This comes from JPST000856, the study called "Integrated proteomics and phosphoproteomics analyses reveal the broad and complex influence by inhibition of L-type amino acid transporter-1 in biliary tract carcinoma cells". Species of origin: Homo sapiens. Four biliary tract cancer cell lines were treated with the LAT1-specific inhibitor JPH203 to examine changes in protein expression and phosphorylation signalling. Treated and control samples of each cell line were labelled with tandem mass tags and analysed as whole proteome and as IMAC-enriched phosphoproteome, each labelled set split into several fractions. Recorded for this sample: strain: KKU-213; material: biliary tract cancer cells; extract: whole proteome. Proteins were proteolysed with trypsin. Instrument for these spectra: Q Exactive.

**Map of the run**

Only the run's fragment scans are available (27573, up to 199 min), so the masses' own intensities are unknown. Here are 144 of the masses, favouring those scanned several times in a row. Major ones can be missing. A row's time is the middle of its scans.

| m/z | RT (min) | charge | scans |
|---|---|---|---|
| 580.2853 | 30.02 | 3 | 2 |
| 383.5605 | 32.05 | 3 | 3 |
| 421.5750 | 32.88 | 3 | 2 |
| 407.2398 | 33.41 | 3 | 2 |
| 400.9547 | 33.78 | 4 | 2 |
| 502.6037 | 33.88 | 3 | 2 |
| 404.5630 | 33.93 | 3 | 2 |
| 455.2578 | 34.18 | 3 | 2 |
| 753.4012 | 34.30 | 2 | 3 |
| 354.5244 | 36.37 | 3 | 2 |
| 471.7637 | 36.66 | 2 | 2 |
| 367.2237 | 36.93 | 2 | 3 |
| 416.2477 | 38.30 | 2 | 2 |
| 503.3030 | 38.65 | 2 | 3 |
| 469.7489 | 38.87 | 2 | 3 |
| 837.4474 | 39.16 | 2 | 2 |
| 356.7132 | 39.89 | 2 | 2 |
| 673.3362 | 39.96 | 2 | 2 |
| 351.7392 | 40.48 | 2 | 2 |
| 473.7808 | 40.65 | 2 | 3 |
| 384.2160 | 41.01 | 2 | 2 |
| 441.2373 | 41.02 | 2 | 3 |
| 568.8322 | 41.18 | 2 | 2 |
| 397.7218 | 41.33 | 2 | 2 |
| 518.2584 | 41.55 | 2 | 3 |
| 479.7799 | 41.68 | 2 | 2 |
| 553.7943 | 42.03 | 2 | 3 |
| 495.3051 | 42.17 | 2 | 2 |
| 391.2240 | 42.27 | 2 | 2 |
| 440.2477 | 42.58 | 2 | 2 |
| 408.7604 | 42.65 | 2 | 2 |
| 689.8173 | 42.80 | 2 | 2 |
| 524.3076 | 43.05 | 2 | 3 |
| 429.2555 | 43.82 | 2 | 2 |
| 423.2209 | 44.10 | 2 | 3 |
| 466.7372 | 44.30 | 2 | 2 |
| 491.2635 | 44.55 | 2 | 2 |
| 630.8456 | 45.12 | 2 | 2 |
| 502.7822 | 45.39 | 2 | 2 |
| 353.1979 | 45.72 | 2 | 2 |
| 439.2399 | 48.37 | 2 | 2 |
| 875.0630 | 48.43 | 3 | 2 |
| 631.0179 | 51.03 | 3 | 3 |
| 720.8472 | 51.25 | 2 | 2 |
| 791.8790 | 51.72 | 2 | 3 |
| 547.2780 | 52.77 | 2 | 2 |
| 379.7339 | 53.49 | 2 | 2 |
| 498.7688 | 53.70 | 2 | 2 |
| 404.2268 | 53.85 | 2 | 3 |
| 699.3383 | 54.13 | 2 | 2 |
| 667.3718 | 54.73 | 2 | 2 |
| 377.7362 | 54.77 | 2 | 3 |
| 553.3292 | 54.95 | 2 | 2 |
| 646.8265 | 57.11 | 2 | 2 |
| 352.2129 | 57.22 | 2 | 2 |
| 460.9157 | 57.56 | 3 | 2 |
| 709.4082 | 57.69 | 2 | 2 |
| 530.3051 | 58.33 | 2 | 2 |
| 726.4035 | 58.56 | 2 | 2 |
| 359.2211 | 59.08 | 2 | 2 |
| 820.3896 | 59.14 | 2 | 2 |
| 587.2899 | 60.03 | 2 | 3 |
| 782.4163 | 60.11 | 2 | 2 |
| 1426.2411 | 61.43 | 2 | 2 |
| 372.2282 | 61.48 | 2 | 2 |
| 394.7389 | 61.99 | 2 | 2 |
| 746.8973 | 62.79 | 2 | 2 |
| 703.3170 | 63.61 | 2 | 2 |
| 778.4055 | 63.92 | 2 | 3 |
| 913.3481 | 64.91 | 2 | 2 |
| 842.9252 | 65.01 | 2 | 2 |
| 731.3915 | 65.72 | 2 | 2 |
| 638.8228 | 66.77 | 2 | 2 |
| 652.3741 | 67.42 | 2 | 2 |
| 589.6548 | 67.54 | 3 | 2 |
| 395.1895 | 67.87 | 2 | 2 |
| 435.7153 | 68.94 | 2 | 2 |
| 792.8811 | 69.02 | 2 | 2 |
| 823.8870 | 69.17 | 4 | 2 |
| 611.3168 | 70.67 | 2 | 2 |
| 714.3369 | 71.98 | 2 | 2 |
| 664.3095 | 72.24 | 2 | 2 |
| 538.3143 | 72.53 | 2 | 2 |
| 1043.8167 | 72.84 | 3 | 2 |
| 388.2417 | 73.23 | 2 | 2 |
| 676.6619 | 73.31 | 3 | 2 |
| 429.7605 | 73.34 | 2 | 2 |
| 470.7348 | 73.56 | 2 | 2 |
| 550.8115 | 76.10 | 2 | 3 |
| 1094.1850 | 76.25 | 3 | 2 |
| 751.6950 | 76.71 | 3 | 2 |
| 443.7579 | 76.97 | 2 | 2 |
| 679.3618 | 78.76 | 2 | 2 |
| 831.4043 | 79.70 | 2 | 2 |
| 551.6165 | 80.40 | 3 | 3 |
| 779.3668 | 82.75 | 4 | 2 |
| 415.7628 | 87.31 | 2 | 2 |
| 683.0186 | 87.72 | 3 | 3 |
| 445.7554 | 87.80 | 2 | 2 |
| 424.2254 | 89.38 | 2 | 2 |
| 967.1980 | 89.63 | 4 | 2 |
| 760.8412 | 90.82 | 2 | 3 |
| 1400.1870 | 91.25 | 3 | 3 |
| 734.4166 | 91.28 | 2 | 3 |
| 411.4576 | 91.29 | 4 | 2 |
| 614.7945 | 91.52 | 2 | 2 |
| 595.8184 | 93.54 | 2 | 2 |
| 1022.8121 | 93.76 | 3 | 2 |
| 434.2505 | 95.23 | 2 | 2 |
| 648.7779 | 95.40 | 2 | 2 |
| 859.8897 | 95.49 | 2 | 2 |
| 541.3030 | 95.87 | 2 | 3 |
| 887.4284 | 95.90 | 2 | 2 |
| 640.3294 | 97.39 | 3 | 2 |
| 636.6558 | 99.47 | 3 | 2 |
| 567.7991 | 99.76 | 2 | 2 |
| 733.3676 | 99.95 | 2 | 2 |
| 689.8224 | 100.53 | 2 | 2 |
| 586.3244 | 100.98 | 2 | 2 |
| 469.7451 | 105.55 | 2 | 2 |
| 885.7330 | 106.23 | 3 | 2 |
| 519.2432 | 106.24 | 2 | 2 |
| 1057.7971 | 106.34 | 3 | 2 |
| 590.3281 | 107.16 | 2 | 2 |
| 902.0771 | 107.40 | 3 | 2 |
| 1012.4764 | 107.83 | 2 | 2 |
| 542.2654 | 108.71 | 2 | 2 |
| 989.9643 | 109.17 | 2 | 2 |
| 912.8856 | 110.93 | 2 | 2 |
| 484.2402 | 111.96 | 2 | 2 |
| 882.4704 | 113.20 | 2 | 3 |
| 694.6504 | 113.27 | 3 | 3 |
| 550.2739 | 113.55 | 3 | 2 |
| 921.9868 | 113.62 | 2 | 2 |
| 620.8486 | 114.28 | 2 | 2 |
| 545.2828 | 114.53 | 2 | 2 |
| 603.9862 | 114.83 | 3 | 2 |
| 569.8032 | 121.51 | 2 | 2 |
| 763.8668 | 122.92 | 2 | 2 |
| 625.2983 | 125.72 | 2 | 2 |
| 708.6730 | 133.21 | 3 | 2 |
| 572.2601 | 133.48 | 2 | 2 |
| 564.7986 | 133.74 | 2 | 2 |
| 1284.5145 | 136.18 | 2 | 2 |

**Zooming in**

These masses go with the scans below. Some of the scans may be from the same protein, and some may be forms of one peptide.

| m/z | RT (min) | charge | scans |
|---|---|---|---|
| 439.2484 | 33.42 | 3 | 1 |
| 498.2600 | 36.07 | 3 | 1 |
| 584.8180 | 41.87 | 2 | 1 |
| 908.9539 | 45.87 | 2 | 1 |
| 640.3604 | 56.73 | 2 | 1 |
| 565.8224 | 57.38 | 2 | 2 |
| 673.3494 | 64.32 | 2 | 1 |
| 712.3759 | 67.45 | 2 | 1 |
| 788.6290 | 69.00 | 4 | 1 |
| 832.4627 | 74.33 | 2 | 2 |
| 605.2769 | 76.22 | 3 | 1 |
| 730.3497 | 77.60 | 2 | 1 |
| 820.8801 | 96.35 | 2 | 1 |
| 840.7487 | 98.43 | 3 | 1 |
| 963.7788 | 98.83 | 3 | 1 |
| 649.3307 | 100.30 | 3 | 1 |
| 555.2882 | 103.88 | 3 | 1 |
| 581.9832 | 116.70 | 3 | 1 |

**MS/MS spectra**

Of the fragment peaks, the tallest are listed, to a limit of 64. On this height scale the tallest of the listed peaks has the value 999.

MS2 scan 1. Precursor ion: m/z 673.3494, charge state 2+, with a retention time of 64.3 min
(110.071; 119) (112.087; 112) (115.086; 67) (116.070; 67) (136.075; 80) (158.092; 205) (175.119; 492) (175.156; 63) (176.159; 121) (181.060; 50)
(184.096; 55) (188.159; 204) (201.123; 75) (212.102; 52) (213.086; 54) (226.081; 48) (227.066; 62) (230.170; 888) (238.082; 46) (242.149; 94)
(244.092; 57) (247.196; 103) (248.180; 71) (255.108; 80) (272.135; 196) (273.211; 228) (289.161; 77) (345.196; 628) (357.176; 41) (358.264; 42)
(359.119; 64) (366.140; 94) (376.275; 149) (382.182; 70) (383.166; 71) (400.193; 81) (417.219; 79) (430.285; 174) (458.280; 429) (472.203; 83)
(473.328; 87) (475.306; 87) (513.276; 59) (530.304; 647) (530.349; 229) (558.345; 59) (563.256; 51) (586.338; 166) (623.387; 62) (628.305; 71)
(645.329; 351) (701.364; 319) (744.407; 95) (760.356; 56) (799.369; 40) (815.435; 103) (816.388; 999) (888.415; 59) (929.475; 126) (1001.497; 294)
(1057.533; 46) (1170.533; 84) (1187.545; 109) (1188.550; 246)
Possible identities:
- (tmt)-DLQDDIQNR (99%)
Source protein: Microtubule-actin cross-linking factor 1, isoforms 1/2/3/4/5 (MACF1, Q9UPN3)
Marked peaks: 112.09 is Imm-R-NH3 | 158.09 is y1-NH3 | 175.12 is y1 | 230.17 is whole tag | 242.15 is int. LQ | 244.09 is int. QD | 272.14 is y2-NH3 | 289.16 is y2 | 345.20 is b1 | 357.18 is int. LQD | 359.12 is int. QDD | 400.19 is y3-NH3 | 417.22 is y3 | 430.29 is a2 | 458.28 is b2 | 472.20 is int. LQDD | 513.28 is y4-NH3 | 530.30 is y4 | 558.35 is a3 | 586.34 is b3 | 628.31 is y5-NH3 | 645.33 is y5 | 701.36 is b4 | 760.36 is y6 | 799.37 is b5-NH3 | 816.39 is b5 | 888.42 is y7 | 929.48 is b6 | 1001.50 is y8 | 1057.53 is b7

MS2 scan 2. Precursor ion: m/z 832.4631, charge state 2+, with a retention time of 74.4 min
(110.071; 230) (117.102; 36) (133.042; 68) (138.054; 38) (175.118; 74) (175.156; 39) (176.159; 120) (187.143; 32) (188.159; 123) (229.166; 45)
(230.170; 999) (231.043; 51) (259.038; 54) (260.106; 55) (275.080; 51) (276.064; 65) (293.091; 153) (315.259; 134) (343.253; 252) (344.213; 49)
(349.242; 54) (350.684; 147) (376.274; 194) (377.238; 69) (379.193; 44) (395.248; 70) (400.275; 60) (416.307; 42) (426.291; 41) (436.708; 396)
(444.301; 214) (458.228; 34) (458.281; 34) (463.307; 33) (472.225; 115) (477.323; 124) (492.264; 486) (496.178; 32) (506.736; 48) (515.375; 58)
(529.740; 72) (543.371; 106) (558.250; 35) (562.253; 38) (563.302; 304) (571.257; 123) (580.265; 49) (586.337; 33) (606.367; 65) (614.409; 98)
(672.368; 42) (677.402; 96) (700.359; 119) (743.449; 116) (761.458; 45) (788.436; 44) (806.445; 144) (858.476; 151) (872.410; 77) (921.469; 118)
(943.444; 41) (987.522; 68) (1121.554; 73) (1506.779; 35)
Possible identities:
- (tmt)-LTVAEN(deam)EAETK(tmt) (99%)
Source protein: Bifunctional glutamate/proline--tRNA ligase (EPRS1, P07814)
Marked peaks: 230.17 is whole tag | 315.26 is a1 | 343.25 is b1 | 376.27 is y1 | 416.31 is a2 | 426.29 is b2-H2O | 444.30 is b2 | 477.32 is y2 | 515.38 is a3 | 543.37 is b3 | 606.37 is y3 | 614.41 is b4 | 677.40 is y4 | 743.45 is b5 | 788.44 is y5-H2O | 806.45 is y5 | 858.48 is b6 | 921.47 is y6 | 987.52 is b7 | 1121.55 is y8

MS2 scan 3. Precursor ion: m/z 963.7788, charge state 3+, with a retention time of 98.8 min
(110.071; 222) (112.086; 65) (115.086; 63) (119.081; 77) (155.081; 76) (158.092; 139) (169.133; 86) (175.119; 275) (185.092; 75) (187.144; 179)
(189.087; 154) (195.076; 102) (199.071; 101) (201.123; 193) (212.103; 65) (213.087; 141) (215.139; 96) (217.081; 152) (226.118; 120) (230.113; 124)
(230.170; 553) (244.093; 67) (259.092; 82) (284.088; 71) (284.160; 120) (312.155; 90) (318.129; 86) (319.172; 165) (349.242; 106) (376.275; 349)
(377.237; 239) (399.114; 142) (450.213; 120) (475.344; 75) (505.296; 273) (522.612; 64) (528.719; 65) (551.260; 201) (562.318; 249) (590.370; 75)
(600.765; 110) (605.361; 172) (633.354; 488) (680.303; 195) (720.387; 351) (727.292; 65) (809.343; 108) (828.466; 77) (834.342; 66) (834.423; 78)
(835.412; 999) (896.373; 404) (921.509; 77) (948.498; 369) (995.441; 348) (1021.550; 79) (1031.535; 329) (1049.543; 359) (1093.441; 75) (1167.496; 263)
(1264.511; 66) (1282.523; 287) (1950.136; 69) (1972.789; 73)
Possible identities: none found

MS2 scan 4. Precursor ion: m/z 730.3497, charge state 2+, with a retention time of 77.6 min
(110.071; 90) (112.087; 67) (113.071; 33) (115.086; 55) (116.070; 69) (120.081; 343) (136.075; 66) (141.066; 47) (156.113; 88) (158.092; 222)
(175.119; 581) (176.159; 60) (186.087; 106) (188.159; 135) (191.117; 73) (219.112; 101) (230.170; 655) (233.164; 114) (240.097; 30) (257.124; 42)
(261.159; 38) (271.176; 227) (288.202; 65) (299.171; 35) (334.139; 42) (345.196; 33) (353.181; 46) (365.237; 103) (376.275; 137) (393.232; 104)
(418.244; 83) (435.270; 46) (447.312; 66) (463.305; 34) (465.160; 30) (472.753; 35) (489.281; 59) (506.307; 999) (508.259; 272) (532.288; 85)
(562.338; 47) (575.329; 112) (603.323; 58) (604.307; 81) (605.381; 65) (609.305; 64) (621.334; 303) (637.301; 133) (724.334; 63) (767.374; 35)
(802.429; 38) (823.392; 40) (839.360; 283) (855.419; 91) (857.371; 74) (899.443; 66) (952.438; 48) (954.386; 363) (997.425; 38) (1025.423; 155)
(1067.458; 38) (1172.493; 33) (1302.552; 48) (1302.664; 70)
Possible identities: no reliable match

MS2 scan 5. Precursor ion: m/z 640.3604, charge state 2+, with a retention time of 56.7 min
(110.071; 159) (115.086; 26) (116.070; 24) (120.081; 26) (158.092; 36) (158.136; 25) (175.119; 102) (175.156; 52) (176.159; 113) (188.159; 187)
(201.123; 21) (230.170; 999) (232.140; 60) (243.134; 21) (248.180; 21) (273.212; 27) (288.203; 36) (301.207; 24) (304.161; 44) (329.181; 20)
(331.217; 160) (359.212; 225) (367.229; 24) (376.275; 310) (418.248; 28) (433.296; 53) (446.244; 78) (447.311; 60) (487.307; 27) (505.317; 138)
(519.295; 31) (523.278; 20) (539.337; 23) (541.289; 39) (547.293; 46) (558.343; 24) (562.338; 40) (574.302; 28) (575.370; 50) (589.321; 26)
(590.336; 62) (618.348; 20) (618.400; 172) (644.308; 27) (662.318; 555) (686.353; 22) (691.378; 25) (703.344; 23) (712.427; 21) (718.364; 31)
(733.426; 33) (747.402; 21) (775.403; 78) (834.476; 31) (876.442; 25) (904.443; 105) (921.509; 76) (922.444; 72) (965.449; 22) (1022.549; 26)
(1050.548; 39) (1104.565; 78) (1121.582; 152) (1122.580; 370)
Possible identities:
- (tmt)-ESTDIEK(tmt) (99%)
Source protein: Microtubule-actin cross-linking factor 1, isoforms 1/2/3/4/5 (MACF1, Q9UPN3)
Marked peaks: 230.17 is whole tag | 331.22 is a1 | 359.21 is b1 | 376.28 is y1 | 418.25 is a2 | 446.24 is b2 | 487.31 is y2-H2O | 505.32 is y2 | 519.30 is a3 | 547.29 is b3 | 618.40 is y3 | 644.31 is b4-H2O | 662.32 is b4 | 733.43 is y4 | 747.40 is a5 | 775.40 is b5 | 834.48 is y5 | 904.44 is b6 | 921.51 is y6

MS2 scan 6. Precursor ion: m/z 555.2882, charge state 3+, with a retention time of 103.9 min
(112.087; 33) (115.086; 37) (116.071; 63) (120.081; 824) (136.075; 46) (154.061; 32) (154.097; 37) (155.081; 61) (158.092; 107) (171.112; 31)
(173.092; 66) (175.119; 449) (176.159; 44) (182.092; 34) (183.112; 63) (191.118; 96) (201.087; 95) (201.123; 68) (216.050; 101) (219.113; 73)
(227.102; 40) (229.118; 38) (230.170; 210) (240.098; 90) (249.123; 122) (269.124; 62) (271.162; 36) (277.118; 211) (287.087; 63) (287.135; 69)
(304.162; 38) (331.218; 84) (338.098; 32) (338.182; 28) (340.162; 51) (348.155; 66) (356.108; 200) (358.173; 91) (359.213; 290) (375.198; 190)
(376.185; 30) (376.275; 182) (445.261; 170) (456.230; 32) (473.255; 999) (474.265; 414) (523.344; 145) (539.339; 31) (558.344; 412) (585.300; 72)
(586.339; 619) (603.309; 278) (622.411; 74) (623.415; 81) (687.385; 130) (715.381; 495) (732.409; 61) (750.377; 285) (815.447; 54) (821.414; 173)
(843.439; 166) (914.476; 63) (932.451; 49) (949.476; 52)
Possible identities:
- (tmt)-ENLEQAFEVAER (99%)
Source protein: Microtubule-actin cross-linking factor 1, isoforms 1/2/3/4/5 (MACF1, Q9UPN3)
Marked peaks: 112.09 is Imm-R-NH3 | 120.08 is Imm-F | 158.09 is y1-NH3 | 171.11 is int. VA | 173.09 is int. AE-CO | 175.12 is y1 | 191.12 is int. AF-CO | 201.09 is int. AE | 201.12 is int. EV-CO | 219.11 is int. AF | 229.12 is int. EV | 230.17 is whole tag | 249.12 is int. FE-CO | 277.12 is int. FE | 287.14 is y2-NH3 | 304.16 is y2 | 331.22 is a1 | 348.16 is int. AFE | 358.17 is y3-NH3 | 359.21 is b1 | 375.20 is y3 | 376.19 is int. FEV | 445.26 is a2 | 456.23 is b2-NH3 | 473.26 is b2 | 474.27 is y4 | 558.34 is a3 | 585.30 is y5-H2O | 586.34 is b3 | 603.31 is y5 | 687.39 is a4 | 715.38 is b4 | 750.38 is y6 | 815.45 is a5 | 821.41 is y7 | 843.44 is b5 | 914.48 is b6 | 932.45 is y8-NH3 | 949.48 is y8

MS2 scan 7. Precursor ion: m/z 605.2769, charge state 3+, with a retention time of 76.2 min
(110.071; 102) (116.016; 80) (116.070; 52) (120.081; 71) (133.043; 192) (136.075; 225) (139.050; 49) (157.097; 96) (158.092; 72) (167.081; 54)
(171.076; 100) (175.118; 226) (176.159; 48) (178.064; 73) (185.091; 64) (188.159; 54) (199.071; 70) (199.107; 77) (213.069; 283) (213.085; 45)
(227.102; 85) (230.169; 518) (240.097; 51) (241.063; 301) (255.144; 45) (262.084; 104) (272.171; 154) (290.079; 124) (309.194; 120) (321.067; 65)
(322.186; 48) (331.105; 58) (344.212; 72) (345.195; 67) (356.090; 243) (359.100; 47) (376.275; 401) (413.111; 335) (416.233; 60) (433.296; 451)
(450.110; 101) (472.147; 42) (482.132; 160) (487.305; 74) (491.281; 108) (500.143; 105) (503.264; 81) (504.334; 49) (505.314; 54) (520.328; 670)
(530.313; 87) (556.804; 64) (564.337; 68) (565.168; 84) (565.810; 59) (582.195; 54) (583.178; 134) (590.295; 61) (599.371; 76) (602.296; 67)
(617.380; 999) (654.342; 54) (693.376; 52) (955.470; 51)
Possible identities:
- (tmt)-DASSC(cam)QEQLDEFR (90%)
Source protein: Microtubule-actin cross-linking factor 1, isoforms 1/2/3/4/5 (MACF1, Q9UPN3)
Marked peaks: 120.08 is Imm-F | 133.04 is Imm-C(cam) | 158.09 is y1-NH3 | 175.12 is y1 | 230.17 is whole tag | 322.19 is y2 | 345.20 is b1 | 416.23 is b2 | 503.26 is b3 | 590.30 is b4

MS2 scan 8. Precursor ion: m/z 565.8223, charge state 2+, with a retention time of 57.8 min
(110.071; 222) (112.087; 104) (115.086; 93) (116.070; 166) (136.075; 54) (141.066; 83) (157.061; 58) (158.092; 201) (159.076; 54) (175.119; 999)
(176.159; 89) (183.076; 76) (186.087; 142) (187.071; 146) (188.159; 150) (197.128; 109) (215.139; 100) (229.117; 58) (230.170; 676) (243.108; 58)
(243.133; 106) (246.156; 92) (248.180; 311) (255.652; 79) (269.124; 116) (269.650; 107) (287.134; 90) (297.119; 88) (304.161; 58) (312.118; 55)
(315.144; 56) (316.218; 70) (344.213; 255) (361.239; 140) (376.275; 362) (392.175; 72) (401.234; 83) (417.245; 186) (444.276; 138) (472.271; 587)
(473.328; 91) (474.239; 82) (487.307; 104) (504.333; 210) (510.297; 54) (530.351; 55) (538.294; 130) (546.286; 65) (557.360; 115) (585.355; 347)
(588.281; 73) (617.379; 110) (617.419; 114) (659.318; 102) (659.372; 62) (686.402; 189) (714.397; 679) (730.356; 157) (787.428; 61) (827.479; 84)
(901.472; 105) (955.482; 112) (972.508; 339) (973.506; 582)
Possible identities:
- (tmt)-NQLEIER (99%)
Source protein: Spliceosome associated factor 3, U4/U6 recycling protein (SART3, Q15020)
Marked peaks: 112.09 is Imm-R-NH3 | 158.09 is y1-NH3 | 175.12 is y1 | 230.17 is whole tag | 287.13 is y2-NH3 | 304.16 is y2 | 316.22 is a1 | 344.21 is b1 | 417.25 is y3 | 444.28 is a2 | 472.27 is b2 | 546.29 is y4 | 557.36 is a3 | 585.36 is b3 | 659.37 is y5 | 686.40 is a4 | 714.40 is b4 | 787.43 is y6 | 827.48 is b5

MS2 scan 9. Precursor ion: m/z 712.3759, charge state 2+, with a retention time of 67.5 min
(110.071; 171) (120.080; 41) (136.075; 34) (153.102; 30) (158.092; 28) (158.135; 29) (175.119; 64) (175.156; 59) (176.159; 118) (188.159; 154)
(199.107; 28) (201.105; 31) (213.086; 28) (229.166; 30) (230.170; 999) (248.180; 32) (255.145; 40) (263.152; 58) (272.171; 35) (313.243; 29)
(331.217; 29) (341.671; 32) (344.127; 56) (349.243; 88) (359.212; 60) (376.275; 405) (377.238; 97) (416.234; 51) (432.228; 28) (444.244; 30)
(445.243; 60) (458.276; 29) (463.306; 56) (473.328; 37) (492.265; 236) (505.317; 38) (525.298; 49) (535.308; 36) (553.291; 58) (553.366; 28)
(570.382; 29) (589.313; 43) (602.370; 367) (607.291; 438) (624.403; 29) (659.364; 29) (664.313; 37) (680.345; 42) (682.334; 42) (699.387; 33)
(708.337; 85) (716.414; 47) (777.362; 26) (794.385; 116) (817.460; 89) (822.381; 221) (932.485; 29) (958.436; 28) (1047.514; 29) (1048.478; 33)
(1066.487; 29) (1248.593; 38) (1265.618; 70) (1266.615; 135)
Possible identities:
- (tmt)-FDDTNPEK(tmt) (99%)
Source protein: Bifunctional glutamate/proline--tRNA ligase (EPRS1, P07814) (or a close relative)
Marked peaks: 120.08 is Imm-F | 230.17 is whole tag | 349.24 is a1 | 376.28 is y1 | 377.24 is b1 | 492.27 is b2 | 505.32 is y2 | 602.37 is y3 | 607.29 is b3 | 680.35 is a4 | 699.39 is y4-NH3 | 708.34 is b4 | 716.41 is y4 | 794.39 is a5 | 817.46 is y5 | 822.38 is b5 | 932.49 is y6 | 1047.51 is y7 | 1048.48 is b7

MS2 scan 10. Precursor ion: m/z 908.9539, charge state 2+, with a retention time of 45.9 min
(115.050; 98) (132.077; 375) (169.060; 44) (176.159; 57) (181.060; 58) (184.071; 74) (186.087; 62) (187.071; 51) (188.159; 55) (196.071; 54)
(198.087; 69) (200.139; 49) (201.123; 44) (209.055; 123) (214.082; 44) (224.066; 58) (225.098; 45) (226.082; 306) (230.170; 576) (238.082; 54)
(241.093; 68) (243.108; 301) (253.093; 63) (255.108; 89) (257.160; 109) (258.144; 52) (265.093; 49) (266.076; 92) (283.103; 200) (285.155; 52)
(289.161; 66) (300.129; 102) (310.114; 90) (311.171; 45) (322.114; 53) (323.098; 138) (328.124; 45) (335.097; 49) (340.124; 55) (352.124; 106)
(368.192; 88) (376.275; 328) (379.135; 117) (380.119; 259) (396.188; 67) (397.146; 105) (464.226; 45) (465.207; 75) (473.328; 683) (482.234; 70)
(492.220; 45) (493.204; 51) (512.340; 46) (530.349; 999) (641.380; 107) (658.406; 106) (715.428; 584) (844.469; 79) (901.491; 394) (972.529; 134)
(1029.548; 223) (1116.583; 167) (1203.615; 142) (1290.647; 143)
Possible identities:
- NQGGGLSSSGAGEGQGPK(tmt) (99%)
Source protein: Bifunctional glutamate/proline--tRNA ligase (EPRS1, P07814)
Marked peaks: 115.05 is int. GG | 169.06 is int. GE-H2O | 186.09 is int. QG | 187.07 is int. GE | 201.12 is int. LS | 225.10 is b2-H2O | 226.08 is b2-NH3 | 230.17 is whole tag | 243.11 is b2 | 258.14 is int. GLS | 283.10 is b3-NH3 | 285.16 is int. GGGL | 300.13 is b3 | 340.12 is b4-NH3 | 376.28 is y1 | 397.15 is b5-NH3 | 473.33 is y2 | 512.34 is y3-H2O | 530.35 is y3 | 641.38 is y4-NH3 | 658.41 is y4 | 715.43 is y5 | 844.47 is y6 | 901.49 is y7 | 972.53 is y8 | 1029.55 is y9 | 1116.58 is y10 | 1203.62 is y11 | 1290.65 is y12

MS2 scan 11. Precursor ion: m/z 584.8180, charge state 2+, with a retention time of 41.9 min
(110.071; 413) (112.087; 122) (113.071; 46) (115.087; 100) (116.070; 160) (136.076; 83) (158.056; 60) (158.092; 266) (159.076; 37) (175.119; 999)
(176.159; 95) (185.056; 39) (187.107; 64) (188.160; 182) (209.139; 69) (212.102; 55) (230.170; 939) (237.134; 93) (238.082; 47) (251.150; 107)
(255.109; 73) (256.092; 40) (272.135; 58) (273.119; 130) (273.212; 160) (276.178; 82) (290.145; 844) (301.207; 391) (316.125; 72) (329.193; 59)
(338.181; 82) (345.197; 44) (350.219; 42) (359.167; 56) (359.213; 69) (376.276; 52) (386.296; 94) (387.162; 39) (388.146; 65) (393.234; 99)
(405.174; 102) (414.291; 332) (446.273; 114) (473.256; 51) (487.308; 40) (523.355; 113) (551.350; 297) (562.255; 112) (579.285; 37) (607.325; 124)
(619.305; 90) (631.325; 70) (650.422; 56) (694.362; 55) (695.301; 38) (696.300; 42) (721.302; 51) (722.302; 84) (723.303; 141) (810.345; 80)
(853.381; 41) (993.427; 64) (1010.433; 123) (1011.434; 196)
Possible identities:
- (tmt)-ALHVNN(deam)DR (99%)
Source protein: Pre-mRNA-processing-splicing factor 8 (PRPF8, Q6P2Q9)
Marked peaks: 110.07 is Imm-H | 112.09 is Imm-R-NH3 | 158.09 is y1-NH3 | 175.12 is y1 | 209.14 is int. HV-CO | 230.17 is whole tag | 237.13 is int. HV | 251.15 is int. LH | 272.14 is y2-H2O | 273.12 is y2-NH3 | 273.21 is a1 | 290.15 is y2 | 301.21 is b1 | 350.22 is int. LHV | 386.30 is a2 | 387.16 is y3-H2O | 388.15 is y3-NH3 | 405.17 is y3 | 414.29 is b2 | 523.36 is a3 | 551.35 is b3 | 650.42 is b4

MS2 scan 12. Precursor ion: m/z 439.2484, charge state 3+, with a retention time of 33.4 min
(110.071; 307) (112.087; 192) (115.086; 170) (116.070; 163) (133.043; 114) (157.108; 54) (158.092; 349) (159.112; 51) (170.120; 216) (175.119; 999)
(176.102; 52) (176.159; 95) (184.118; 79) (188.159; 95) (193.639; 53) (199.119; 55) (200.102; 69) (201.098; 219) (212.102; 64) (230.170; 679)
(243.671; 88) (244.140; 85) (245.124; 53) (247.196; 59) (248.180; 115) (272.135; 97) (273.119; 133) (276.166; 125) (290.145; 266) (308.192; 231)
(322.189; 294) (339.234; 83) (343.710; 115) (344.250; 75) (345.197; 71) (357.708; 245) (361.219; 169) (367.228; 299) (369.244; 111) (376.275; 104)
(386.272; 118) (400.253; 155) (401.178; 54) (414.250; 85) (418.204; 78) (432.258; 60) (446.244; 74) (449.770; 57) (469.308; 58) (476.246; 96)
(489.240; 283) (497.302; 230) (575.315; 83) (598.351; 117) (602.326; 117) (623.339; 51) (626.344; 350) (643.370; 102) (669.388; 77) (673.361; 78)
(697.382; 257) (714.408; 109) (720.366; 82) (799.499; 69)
Possible identities:
- (tmt)-RQEAIAQN(deam)R (99%)
Source protein: Pre-mRNA-processing-splicing factor 8 (PRPF8, Q6P2Q9)
Marked peaks: 112.09 is Imm-R-NH3 | 157.11 is y1-H2O | 158.09 is y1-NH3 | 175.12 is y1 | 193.64 is b1 2+ | 200.10 is int. AQ | 230.17 is whole tag | 245.12 is y4 2+ | 272.14 is y2-H2O | 273.12 is y2-NH3 | 290.15 is y2 | 322.19 is b3 2+ | 357.71 is b4 2+ | 386.27 is b1 | 401.18 is y3-NH3 | 414.25 is b5 2+ | 418.20 is y3 | 449.77 is b6 2+ | 489.24 is y4 | 497.30 is b2-NH3 | 602.33 is y5 | 626.34 is b3-NH3 | 643.37 is b3 | 673.36 is y6 | 697.38 is b4-NH3 | 714.41 is b4

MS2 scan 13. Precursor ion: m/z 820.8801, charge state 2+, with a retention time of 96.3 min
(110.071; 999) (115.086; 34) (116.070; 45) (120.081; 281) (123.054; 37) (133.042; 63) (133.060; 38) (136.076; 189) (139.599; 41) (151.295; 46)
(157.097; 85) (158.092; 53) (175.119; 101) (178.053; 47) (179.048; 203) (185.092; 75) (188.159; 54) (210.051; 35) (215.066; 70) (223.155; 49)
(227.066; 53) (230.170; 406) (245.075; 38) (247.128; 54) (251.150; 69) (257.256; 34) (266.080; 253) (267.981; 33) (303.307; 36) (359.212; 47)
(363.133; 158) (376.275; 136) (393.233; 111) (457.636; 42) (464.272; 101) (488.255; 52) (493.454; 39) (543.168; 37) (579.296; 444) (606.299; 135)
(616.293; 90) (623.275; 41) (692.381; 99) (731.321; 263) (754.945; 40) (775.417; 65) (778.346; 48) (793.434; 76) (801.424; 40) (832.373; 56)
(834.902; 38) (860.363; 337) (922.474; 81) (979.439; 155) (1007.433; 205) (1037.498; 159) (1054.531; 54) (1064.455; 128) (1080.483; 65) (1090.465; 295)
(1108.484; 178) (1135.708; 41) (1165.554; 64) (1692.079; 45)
Possible identities:
- (tmt)-YADLTEDQLPSC(cam) (90%)
Source protein: Phosphoglycerate mutase 1 (PGAM1, P18669)
Marked peaks: 133.04 is Imm-C(cam) | 136.08 is Imm-Y | 179.05 is y1 | 230.17 is whole tag | 266.08 is y2 | 363.13 is y3 | 393.23 is b1 | 464.27 is b2 | 579.30 is b3 | 692.38 is b4 | 775.42 is b5-H2O | 793.43 is b5 | 922.47 is b6 | 1037.50 is b7 | 1165.55 is b8

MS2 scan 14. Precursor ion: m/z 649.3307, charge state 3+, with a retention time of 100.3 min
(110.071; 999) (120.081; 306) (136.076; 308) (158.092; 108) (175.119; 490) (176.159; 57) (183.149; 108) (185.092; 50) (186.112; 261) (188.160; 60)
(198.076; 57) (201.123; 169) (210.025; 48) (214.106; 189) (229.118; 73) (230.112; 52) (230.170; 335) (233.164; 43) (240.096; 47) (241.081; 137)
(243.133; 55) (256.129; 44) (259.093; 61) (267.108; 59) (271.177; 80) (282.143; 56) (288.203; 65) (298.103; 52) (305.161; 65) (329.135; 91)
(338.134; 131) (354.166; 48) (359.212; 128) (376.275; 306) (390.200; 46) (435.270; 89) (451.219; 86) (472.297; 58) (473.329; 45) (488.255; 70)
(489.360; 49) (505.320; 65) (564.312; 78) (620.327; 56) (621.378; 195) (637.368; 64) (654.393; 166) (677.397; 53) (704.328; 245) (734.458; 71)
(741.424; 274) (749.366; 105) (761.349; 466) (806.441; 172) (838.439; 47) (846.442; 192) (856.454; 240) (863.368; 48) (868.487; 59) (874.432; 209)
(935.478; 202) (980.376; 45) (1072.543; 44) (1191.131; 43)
Possible identities:
- (tmt)-EETDGLHEELEFIR (99%)
Source protein: Microtubule-actin cross-linking factor 1, isoforms 1/2/3/4/5 (MACF1, Q9UPN3)
Marked peaks: 110.07 is Imm-H | 120.08 is Imm-F | 158.09 is y1-NH3 | 175.12 is y1 | 230.17 is whole tag | 241.08 is int. EE-H2O | 243.13 is int. EL | 259.09 is int. EE | 267.11 is int. HE | 271.18 is y2-NH3 | 288.20 is y2 | 359.21 is b1 | 390.20 is int. LEF | 435.27 is y3 | 488.26 is b2 | 564.31 is y4 | 677.40 is y5 | 704.33 is b4 | 761.35 is b5 | 806.44 is y6 | 846.44 is a6 | 874.43 is b6 | 935.48 is y7 | 1072.54 is y8

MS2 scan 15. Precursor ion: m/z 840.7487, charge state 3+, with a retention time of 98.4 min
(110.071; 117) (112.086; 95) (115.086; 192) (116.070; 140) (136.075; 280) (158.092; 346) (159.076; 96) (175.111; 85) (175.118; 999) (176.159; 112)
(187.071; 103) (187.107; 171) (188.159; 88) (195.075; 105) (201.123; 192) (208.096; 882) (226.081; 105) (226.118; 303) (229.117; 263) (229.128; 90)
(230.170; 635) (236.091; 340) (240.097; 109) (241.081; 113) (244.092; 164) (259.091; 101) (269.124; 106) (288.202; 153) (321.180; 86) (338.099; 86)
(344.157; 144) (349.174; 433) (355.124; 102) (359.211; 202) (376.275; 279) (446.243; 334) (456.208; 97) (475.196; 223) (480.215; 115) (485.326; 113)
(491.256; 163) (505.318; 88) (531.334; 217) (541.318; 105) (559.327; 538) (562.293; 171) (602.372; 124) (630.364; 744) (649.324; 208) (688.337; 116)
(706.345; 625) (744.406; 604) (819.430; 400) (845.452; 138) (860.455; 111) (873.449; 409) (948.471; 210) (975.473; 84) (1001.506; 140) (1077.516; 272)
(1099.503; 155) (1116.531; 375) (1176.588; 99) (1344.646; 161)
Possible identities:
- (tmt)-ESLANEQDLDVEELGSAGTSAR (99%)
Source protein: Helicase ARIP4 (RAD54L2, Q9Y4B4)
Marked peaks: 112.09 is Imm-R-NH3 | 158.09 is y1-NH3 | 159.08 is int. SA | 175.12 is y1 | 201.12 is int. SL | 226.08 is int. NE-H2O | 229.12 is int. DL | 229.13 is y2-NH3 | 230.17 is whole tag | 241.08 is int. EE-H2O | 244.09 is int. NE | 259.09 is int. EE | 359.21 is b1 | 446.24 is b2 | 491.26 is y5 | 531.33 is a3 | 541.32 is b3-H2O | 559.33 is b3 | 562.29 is y6 | 602.37 is a4 | 630.36 is b4 | 649.32 is y7 | 688.34 is y8-H2O | 706.35 is y8 | 744.41 is b5 | 819.43 is y9 | 845.45 is a6 | 873.45 is b6 | 948.47 is y10 | 1001.51 is b7 | 1077.52 is y11 | 1099.50 is b8-NH3 | 1116.53 is b8 | 1176.59 is y12 | 1344.65 is b10

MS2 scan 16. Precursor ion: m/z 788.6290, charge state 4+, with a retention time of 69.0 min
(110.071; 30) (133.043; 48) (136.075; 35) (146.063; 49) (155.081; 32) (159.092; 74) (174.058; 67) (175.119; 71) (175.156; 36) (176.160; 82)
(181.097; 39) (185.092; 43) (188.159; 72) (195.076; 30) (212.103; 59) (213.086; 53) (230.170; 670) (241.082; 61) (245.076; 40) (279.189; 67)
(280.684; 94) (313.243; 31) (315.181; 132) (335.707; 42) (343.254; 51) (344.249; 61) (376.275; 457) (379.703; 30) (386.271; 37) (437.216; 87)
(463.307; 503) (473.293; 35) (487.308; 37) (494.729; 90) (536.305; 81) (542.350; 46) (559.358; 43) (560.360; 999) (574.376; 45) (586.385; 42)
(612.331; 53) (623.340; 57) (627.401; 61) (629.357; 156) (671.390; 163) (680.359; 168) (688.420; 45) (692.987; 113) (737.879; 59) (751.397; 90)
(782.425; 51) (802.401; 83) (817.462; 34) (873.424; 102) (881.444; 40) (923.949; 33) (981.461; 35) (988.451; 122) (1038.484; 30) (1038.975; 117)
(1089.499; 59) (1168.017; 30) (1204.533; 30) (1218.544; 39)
Possible identities:
- (tmt)-RGADEDDEK(tmt)EWGDDEEEQPSK(tmt) (99%)
Source protein: Spliceosome associated factor 3, U4/U6 recycling protein (SART3, Q15020)
Marked peaks: 159.09 is Imm-W | 185.09 is int. PS | 230.17 is whole tag | 245.08 is int. DE | 280.68 is y3 2+ | 315.18 is b4 2+ | 335.71 is y4-H2O 2+ | 376.28 is y1 | 379.70 is b5 2+ | 386.27 is b1 | 437.22 is b6 2+ | 463.31 is y2 | 487.31 is int. EK(tmt) | 494.73 is b7 2+ | 542.35 is y3-H2O | 560.36 is y3 | 612.33 is b4-NH3 | 629.36 is b4 | 671.39 is y4-NH3 | 688.42 is y4 | 692.99 is b14 3+ | 737.88 is b9 2+ | 802.40 is b10 2+ | 817.46 is y5 | 873.42 is b6 | 923.95 is b12 2+ | 981.46 is b13 2+ | 988.45 is b7 | 1038.98 is b14 2+ | 1168.02 is b16 2+

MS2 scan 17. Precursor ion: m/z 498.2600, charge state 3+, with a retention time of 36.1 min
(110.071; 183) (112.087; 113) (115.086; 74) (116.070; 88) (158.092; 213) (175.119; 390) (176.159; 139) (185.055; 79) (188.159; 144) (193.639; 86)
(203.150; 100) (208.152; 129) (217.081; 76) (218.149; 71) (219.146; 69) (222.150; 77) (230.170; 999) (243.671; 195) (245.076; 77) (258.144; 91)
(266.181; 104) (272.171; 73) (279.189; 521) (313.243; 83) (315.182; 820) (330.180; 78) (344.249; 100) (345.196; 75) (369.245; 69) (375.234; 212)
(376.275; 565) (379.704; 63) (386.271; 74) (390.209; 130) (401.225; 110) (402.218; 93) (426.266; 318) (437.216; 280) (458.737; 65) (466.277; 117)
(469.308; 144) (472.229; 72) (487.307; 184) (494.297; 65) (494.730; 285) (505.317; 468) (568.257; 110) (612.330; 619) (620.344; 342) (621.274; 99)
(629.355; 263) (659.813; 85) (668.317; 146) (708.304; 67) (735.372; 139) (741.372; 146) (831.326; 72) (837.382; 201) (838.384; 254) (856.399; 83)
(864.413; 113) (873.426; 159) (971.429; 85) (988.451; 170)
Relative to scan 16, the neutral mass is about 1658.73 Da lighter. Shared peaks include scan 16's b4, b4 2+, b5 2+, b6, b6 2+, b7, b7 2+ and y1.
Possible identities:
- (tmt)-RGADEDDEK(tmt) (99%)
Source protein: Spliceosome associated factor 3, U4/U6 recycling protein (SART3, Q15020)
Marked peaks: 112.09 is Imm-R-NH3 | 193.64 is b1 2+ | 217.08 is int. DE-CO | 222.15 is b2 2+ | 230.17 is whole tag | 245.08 is int. DE | 315.18 is b4 2+ | 376.28 is y1 | 379.70 is b5 2+ | 386.27 is b1 | 426.27 is b2-NH3 | 437.22 is b6 2+ | 487.31 is y2-H2O | 494.73 is b7 2+ | 505.32 is y2 | 612.33 is b4-NH3 | 620.34 is y3 | 629.36 is b4 | 735.37 is y4 | 741.37 is b5-NH3 | 856.40 is b6-NH3 | 864.41 is y5 | 873.43 is b6 | 971.43 is b7-NH3 | 988.45 is b7

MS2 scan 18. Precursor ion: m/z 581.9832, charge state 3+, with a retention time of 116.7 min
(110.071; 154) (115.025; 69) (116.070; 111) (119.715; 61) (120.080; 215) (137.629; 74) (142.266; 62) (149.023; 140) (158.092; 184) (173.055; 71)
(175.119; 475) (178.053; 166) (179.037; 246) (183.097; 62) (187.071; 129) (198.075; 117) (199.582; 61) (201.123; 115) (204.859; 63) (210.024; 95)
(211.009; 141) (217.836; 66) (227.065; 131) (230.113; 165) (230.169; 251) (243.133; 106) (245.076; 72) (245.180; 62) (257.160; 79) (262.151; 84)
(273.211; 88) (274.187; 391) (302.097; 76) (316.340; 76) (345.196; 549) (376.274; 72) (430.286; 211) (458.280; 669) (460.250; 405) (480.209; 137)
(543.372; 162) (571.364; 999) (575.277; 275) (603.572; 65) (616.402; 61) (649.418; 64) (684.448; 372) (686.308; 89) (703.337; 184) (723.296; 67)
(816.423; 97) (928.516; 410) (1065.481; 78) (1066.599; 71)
Possible identities:
- (tmt)-DLLLEDLQDGEVR (99%)
Source protein: Rho guanine nucleotide exchange factor 3 (ARHGEF3, Q9NR81)
Marked peaks: 158.09 is y1-NH3 | 173.06 is int. DG | 175.12 is y1 | 187.07 is int. GE | 227.07 is int. ED-H2O | 230.17 is whole tag | 243.13 is int. LE | 245.08 is int. ED | 257.16 is y2-NH3 | 274.19 is y2 | 302.10 is int. DGE | 345.20 is b1 | 430.29 is a2 | 458.28 is b2 | 460.25 is y4 | 543.37 is a3 | 571.36 is b3 | 575.28 is y5 | 684.45 is b4 | 686.31 is y6-NH3 | 703.34 is y6 | 816.42 is y7 | 928.52 is b6

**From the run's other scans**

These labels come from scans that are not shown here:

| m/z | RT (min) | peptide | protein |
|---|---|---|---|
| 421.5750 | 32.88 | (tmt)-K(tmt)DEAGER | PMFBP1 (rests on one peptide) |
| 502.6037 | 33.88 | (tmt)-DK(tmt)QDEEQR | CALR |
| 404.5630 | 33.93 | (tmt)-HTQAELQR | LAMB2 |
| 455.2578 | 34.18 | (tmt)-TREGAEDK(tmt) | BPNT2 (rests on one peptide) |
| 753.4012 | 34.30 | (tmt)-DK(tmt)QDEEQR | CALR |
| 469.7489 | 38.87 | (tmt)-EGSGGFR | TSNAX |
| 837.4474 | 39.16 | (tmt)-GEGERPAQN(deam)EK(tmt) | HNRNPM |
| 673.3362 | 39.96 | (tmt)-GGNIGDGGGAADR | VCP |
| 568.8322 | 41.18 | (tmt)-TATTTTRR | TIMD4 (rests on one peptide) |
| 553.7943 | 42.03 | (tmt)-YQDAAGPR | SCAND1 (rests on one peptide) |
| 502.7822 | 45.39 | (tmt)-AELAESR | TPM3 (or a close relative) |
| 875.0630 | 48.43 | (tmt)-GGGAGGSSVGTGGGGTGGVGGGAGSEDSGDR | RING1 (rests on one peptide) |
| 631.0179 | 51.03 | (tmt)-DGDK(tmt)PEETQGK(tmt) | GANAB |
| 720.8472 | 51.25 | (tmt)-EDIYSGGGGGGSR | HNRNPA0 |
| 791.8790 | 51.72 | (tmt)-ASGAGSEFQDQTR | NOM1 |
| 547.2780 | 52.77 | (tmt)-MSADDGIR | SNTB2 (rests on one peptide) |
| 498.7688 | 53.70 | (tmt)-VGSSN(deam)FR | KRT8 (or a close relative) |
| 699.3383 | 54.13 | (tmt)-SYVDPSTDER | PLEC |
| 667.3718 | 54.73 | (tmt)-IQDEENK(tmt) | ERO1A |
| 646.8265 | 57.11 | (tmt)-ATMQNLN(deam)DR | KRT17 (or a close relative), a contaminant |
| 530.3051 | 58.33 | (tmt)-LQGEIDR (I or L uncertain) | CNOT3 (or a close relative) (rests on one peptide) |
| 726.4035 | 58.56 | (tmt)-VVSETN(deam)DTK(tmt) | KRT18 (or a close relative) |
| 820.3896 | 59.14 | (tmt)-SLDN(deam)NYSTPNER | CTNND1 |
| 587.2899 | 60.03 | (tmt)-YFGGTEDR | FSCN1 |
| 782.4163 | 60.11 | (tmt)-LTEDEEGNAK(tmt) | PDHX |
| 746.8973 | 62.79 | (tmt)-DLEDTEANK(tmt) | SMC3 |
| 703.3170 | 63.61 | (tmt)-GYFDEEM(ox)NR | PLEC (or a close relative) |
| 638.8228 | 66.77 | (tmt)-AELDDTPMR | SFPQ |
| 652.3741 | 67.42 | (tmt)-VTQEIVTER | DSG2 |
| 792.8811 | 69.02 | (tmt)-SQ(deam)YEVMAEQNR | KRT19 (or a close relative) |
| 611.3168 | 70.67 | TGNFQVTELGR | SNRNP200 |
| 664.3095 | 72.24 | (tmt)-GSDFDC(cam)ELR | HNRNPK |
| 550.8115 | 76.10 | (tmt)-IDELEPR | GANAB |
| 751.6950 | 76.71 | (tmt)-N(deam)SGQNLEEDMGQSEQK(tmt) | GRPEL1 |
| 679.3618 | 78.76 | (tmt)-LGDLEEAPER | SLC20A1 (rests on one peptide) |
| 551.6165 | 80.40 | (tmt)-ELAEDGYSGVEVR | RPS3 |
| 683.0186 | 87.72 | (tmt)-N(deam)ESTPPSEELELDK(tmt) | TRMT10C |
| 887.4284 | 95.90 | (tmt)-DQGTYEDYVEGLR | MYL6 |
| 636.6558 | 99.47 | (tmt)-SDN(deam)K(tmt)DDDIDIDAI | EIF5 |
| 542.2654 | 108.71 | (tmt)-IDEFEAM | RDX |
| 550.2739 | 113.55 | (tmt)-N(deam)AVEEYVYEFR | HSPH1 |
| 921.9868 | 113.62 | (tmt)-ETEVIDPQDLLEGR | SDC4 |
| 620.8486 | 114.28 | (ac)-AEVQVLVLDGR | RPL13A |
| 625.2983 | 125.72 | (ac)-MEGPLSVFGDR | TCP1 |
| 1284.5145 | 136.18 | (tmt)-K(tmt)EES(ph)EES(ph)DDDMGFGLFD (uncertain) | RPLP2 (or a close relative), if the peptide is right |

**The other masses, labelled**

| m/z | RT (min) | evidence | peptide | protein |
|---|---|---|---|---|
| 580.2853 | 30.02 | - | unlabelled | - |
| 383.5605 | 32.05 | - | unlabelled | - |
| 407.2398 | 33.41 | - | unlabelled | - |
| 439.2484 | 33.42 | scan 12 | (tmt)-RQEAIAQN(deam)R | PRPF8 |
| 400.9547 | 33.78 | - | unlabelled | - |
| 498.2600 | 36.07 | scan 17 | (tmt)-RGADEDDEK(tmt) | SART3 |
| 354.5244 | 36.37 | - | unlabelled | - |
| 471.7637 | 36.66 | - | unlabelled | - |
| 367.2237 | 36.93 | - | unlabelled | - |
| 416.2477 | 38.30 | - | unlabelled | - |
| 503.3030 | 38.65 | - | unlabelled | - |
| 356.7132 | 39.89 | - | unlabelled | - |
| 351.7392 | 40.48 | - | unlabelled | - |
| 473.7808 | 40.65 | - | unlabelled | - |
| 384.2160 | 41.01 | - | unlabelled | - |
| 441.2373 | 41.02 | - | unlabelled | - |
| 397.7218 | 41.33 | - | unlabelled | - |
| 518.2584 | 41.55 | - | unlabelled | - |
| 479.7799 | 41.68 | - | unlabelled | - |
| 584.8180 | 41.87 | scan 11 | (tmt)-ALHVNN(deam)DR | PRPF8 |
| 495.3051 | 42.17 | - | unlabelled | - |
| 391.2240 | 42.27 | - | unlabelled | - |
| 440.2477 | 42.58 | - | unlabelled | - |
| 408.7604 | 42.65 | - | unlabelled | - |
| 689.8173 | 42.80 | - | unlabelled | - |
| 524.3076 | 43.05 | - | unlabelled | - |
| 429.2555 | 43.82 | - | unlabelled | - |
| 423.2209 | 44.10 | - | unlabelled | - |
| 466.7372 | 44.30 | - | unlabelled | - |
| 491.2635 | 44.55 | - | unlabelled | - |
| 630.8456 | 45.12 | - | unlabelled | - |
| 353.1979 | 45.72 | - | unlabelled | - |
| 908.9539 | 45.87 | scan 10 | NQGGGLSSSGAGEGQGPK(tmt) | EPRS1 |
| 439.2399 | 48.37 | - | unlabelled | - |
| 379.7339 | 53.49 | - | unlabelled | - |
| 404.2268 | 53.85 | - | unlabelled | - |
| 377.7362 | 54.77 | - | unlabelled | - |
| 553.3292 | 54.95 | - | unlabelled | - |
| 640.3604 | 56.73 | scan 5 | (tmt)-ESTDIEK(tmt) | MACF1 |
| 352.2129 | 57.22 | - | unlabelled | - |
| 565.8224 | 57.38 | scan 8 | (tmt)-NQLEIER | SART3 |
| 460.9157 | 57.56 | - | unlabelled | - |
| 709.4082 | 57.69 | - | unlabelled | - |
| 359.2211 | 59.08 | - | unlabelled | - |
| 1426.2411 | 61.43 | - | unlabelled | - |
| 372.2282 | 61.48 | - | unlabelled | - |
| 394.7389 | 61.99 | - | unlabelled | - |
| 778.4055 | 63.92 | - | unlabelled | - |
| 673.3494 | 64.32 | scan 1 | (tmt)-DLQDDIQNR | MACF1 |
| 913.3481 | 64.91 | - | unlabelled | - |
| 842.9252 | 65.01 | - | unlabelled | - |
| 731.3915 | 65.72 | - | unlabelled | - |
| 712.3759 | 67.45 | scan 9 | (tmt)-FDDTNPEK(tmt) | EPRS1 (or a close relative) |
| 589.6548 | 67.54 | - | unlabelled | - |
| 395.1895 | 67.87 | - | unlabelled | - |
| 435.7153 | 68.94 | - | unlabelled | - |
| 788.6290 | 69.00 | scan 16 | (tmt)-RGADEDDEK(tmt)EWGDDEEEQPSK(tmt) | SART3 |
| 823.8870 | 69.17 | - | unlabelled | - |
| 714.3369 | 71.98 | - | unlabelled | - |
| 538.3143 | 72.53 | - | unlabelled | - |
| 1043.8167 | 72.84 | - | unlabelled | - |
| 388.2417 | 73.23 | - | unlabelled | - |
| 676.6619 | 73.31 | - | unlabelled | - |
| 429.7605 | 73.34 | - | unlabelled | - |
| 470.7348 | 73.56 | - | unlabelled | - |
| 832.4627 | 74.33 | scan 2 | (tmt)-LTVAEN(deam)EAETK(tmt) | EPRS1 |
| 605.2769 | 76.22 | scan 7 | (tmt)-DASSC(cam)QEQLDEFR | MACF1 |
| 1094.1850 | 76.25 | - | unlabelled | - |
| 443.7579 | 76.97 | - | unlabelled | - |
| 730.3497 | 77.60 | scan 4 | unlabelled | - |
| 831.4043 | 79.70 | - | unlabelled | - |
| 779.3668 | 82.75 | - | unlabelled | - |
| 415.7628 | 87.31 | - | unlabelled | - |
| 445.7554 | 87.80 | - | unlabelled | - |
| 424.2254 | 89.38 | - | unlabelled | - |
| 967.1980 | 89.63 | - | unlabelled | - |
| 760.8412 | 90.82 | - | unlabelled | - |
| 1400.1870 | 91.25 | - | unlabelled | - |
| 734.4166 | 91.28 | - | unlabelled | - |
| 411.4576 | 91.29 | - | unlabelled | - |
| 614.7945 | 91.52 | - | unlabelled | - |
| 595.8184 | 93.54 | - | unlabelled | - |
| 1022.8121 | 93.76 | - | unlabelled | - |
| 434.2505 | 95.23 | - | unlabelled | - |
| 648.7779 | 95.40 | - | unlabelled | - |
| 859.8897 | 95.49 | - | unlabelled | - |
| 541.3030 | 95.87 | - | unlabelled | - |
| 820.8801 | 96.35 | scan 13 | (tmt)-YADLTEDQLPSC(cam) | PGAM1 |
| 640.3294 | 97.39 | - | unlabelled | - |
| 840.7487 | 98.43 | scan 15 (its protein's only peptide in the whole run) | (tmt)-ESLANEQDLDVEELGSAGTSAR | RAD54L2 (rests on one peptide) |
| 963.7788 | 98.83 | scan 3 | unlabelled | - |
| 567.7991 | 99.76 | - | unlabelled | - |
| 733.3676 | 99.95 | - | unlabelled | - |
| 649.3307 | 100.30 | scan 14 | (tmt)-EETDGLHEELEFIR | MACF1 |
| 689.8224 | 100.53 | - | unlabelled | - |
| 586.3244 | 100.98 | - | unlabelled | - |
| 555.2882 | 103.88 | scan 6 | (tmt)-ENLEQAFEVAER | MACF1 |
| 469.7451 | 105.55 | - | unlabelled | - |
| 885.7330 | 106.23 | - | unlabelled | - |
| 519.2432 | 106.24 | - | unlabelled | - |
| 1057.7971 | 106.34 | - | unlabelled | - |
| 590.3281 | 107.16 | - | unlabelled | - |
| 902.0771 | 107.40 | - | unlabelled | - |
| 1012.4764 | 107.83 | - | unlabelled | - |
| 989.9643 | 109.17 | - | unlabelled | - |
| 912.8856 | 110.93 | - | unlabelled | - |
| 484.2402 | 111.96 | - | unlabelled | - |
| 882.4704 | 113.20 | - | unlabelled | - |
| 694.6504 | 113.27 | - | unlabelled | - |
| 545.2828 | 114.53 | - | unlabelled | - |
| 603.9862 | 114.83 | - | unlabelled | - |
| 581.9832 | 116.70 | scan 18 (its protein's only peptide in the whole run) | (tmt)-DLLLEDLQDGEVR | ARHGEF3 (rests on one peptide) |
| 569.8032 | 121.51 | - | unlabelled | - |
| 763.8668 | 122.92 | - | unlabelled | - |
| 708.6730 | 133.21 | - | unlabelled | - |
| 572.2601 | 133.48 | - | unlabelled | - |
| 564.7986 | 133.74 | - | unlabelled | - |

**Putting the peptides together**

- Scans 1, 5, 6, 7 and 14: 5 peptides of Microtubule-actin cross-linking factor 1, isoforms 1/2/3/4/5 (MACF1, Q9UPN3). These scans cover residues 253-264, 1456-1462, 3661-3669, 4321-4333 and 6052-6065 of its 7388 residues.
- Scans 2, 9 and 10: 3 peptides of Bifunctional glutamate/proline--tRNA ligase (EPRS1, P07814). These scans cover residues 236-243, 992-1009 and 1390-1400 of its 1512 residues. 1 of the peptides could also come from a close relative.
- Scans 8, 16 and 17: 3 peptides of Spliceosome associated factor 3, U4/U6 recycling protein (SART3, Q15020). These scans cover residues 94-100 and 623-643 of its 963 residues.
- Scans 11 and 12: 2 peptides of Pre-mRNA-processing-splicing factor 8 (PRPF8, Q6P2Q9). These scans cover residues 1393-1401 and 1942-1949 of its 2335 residues.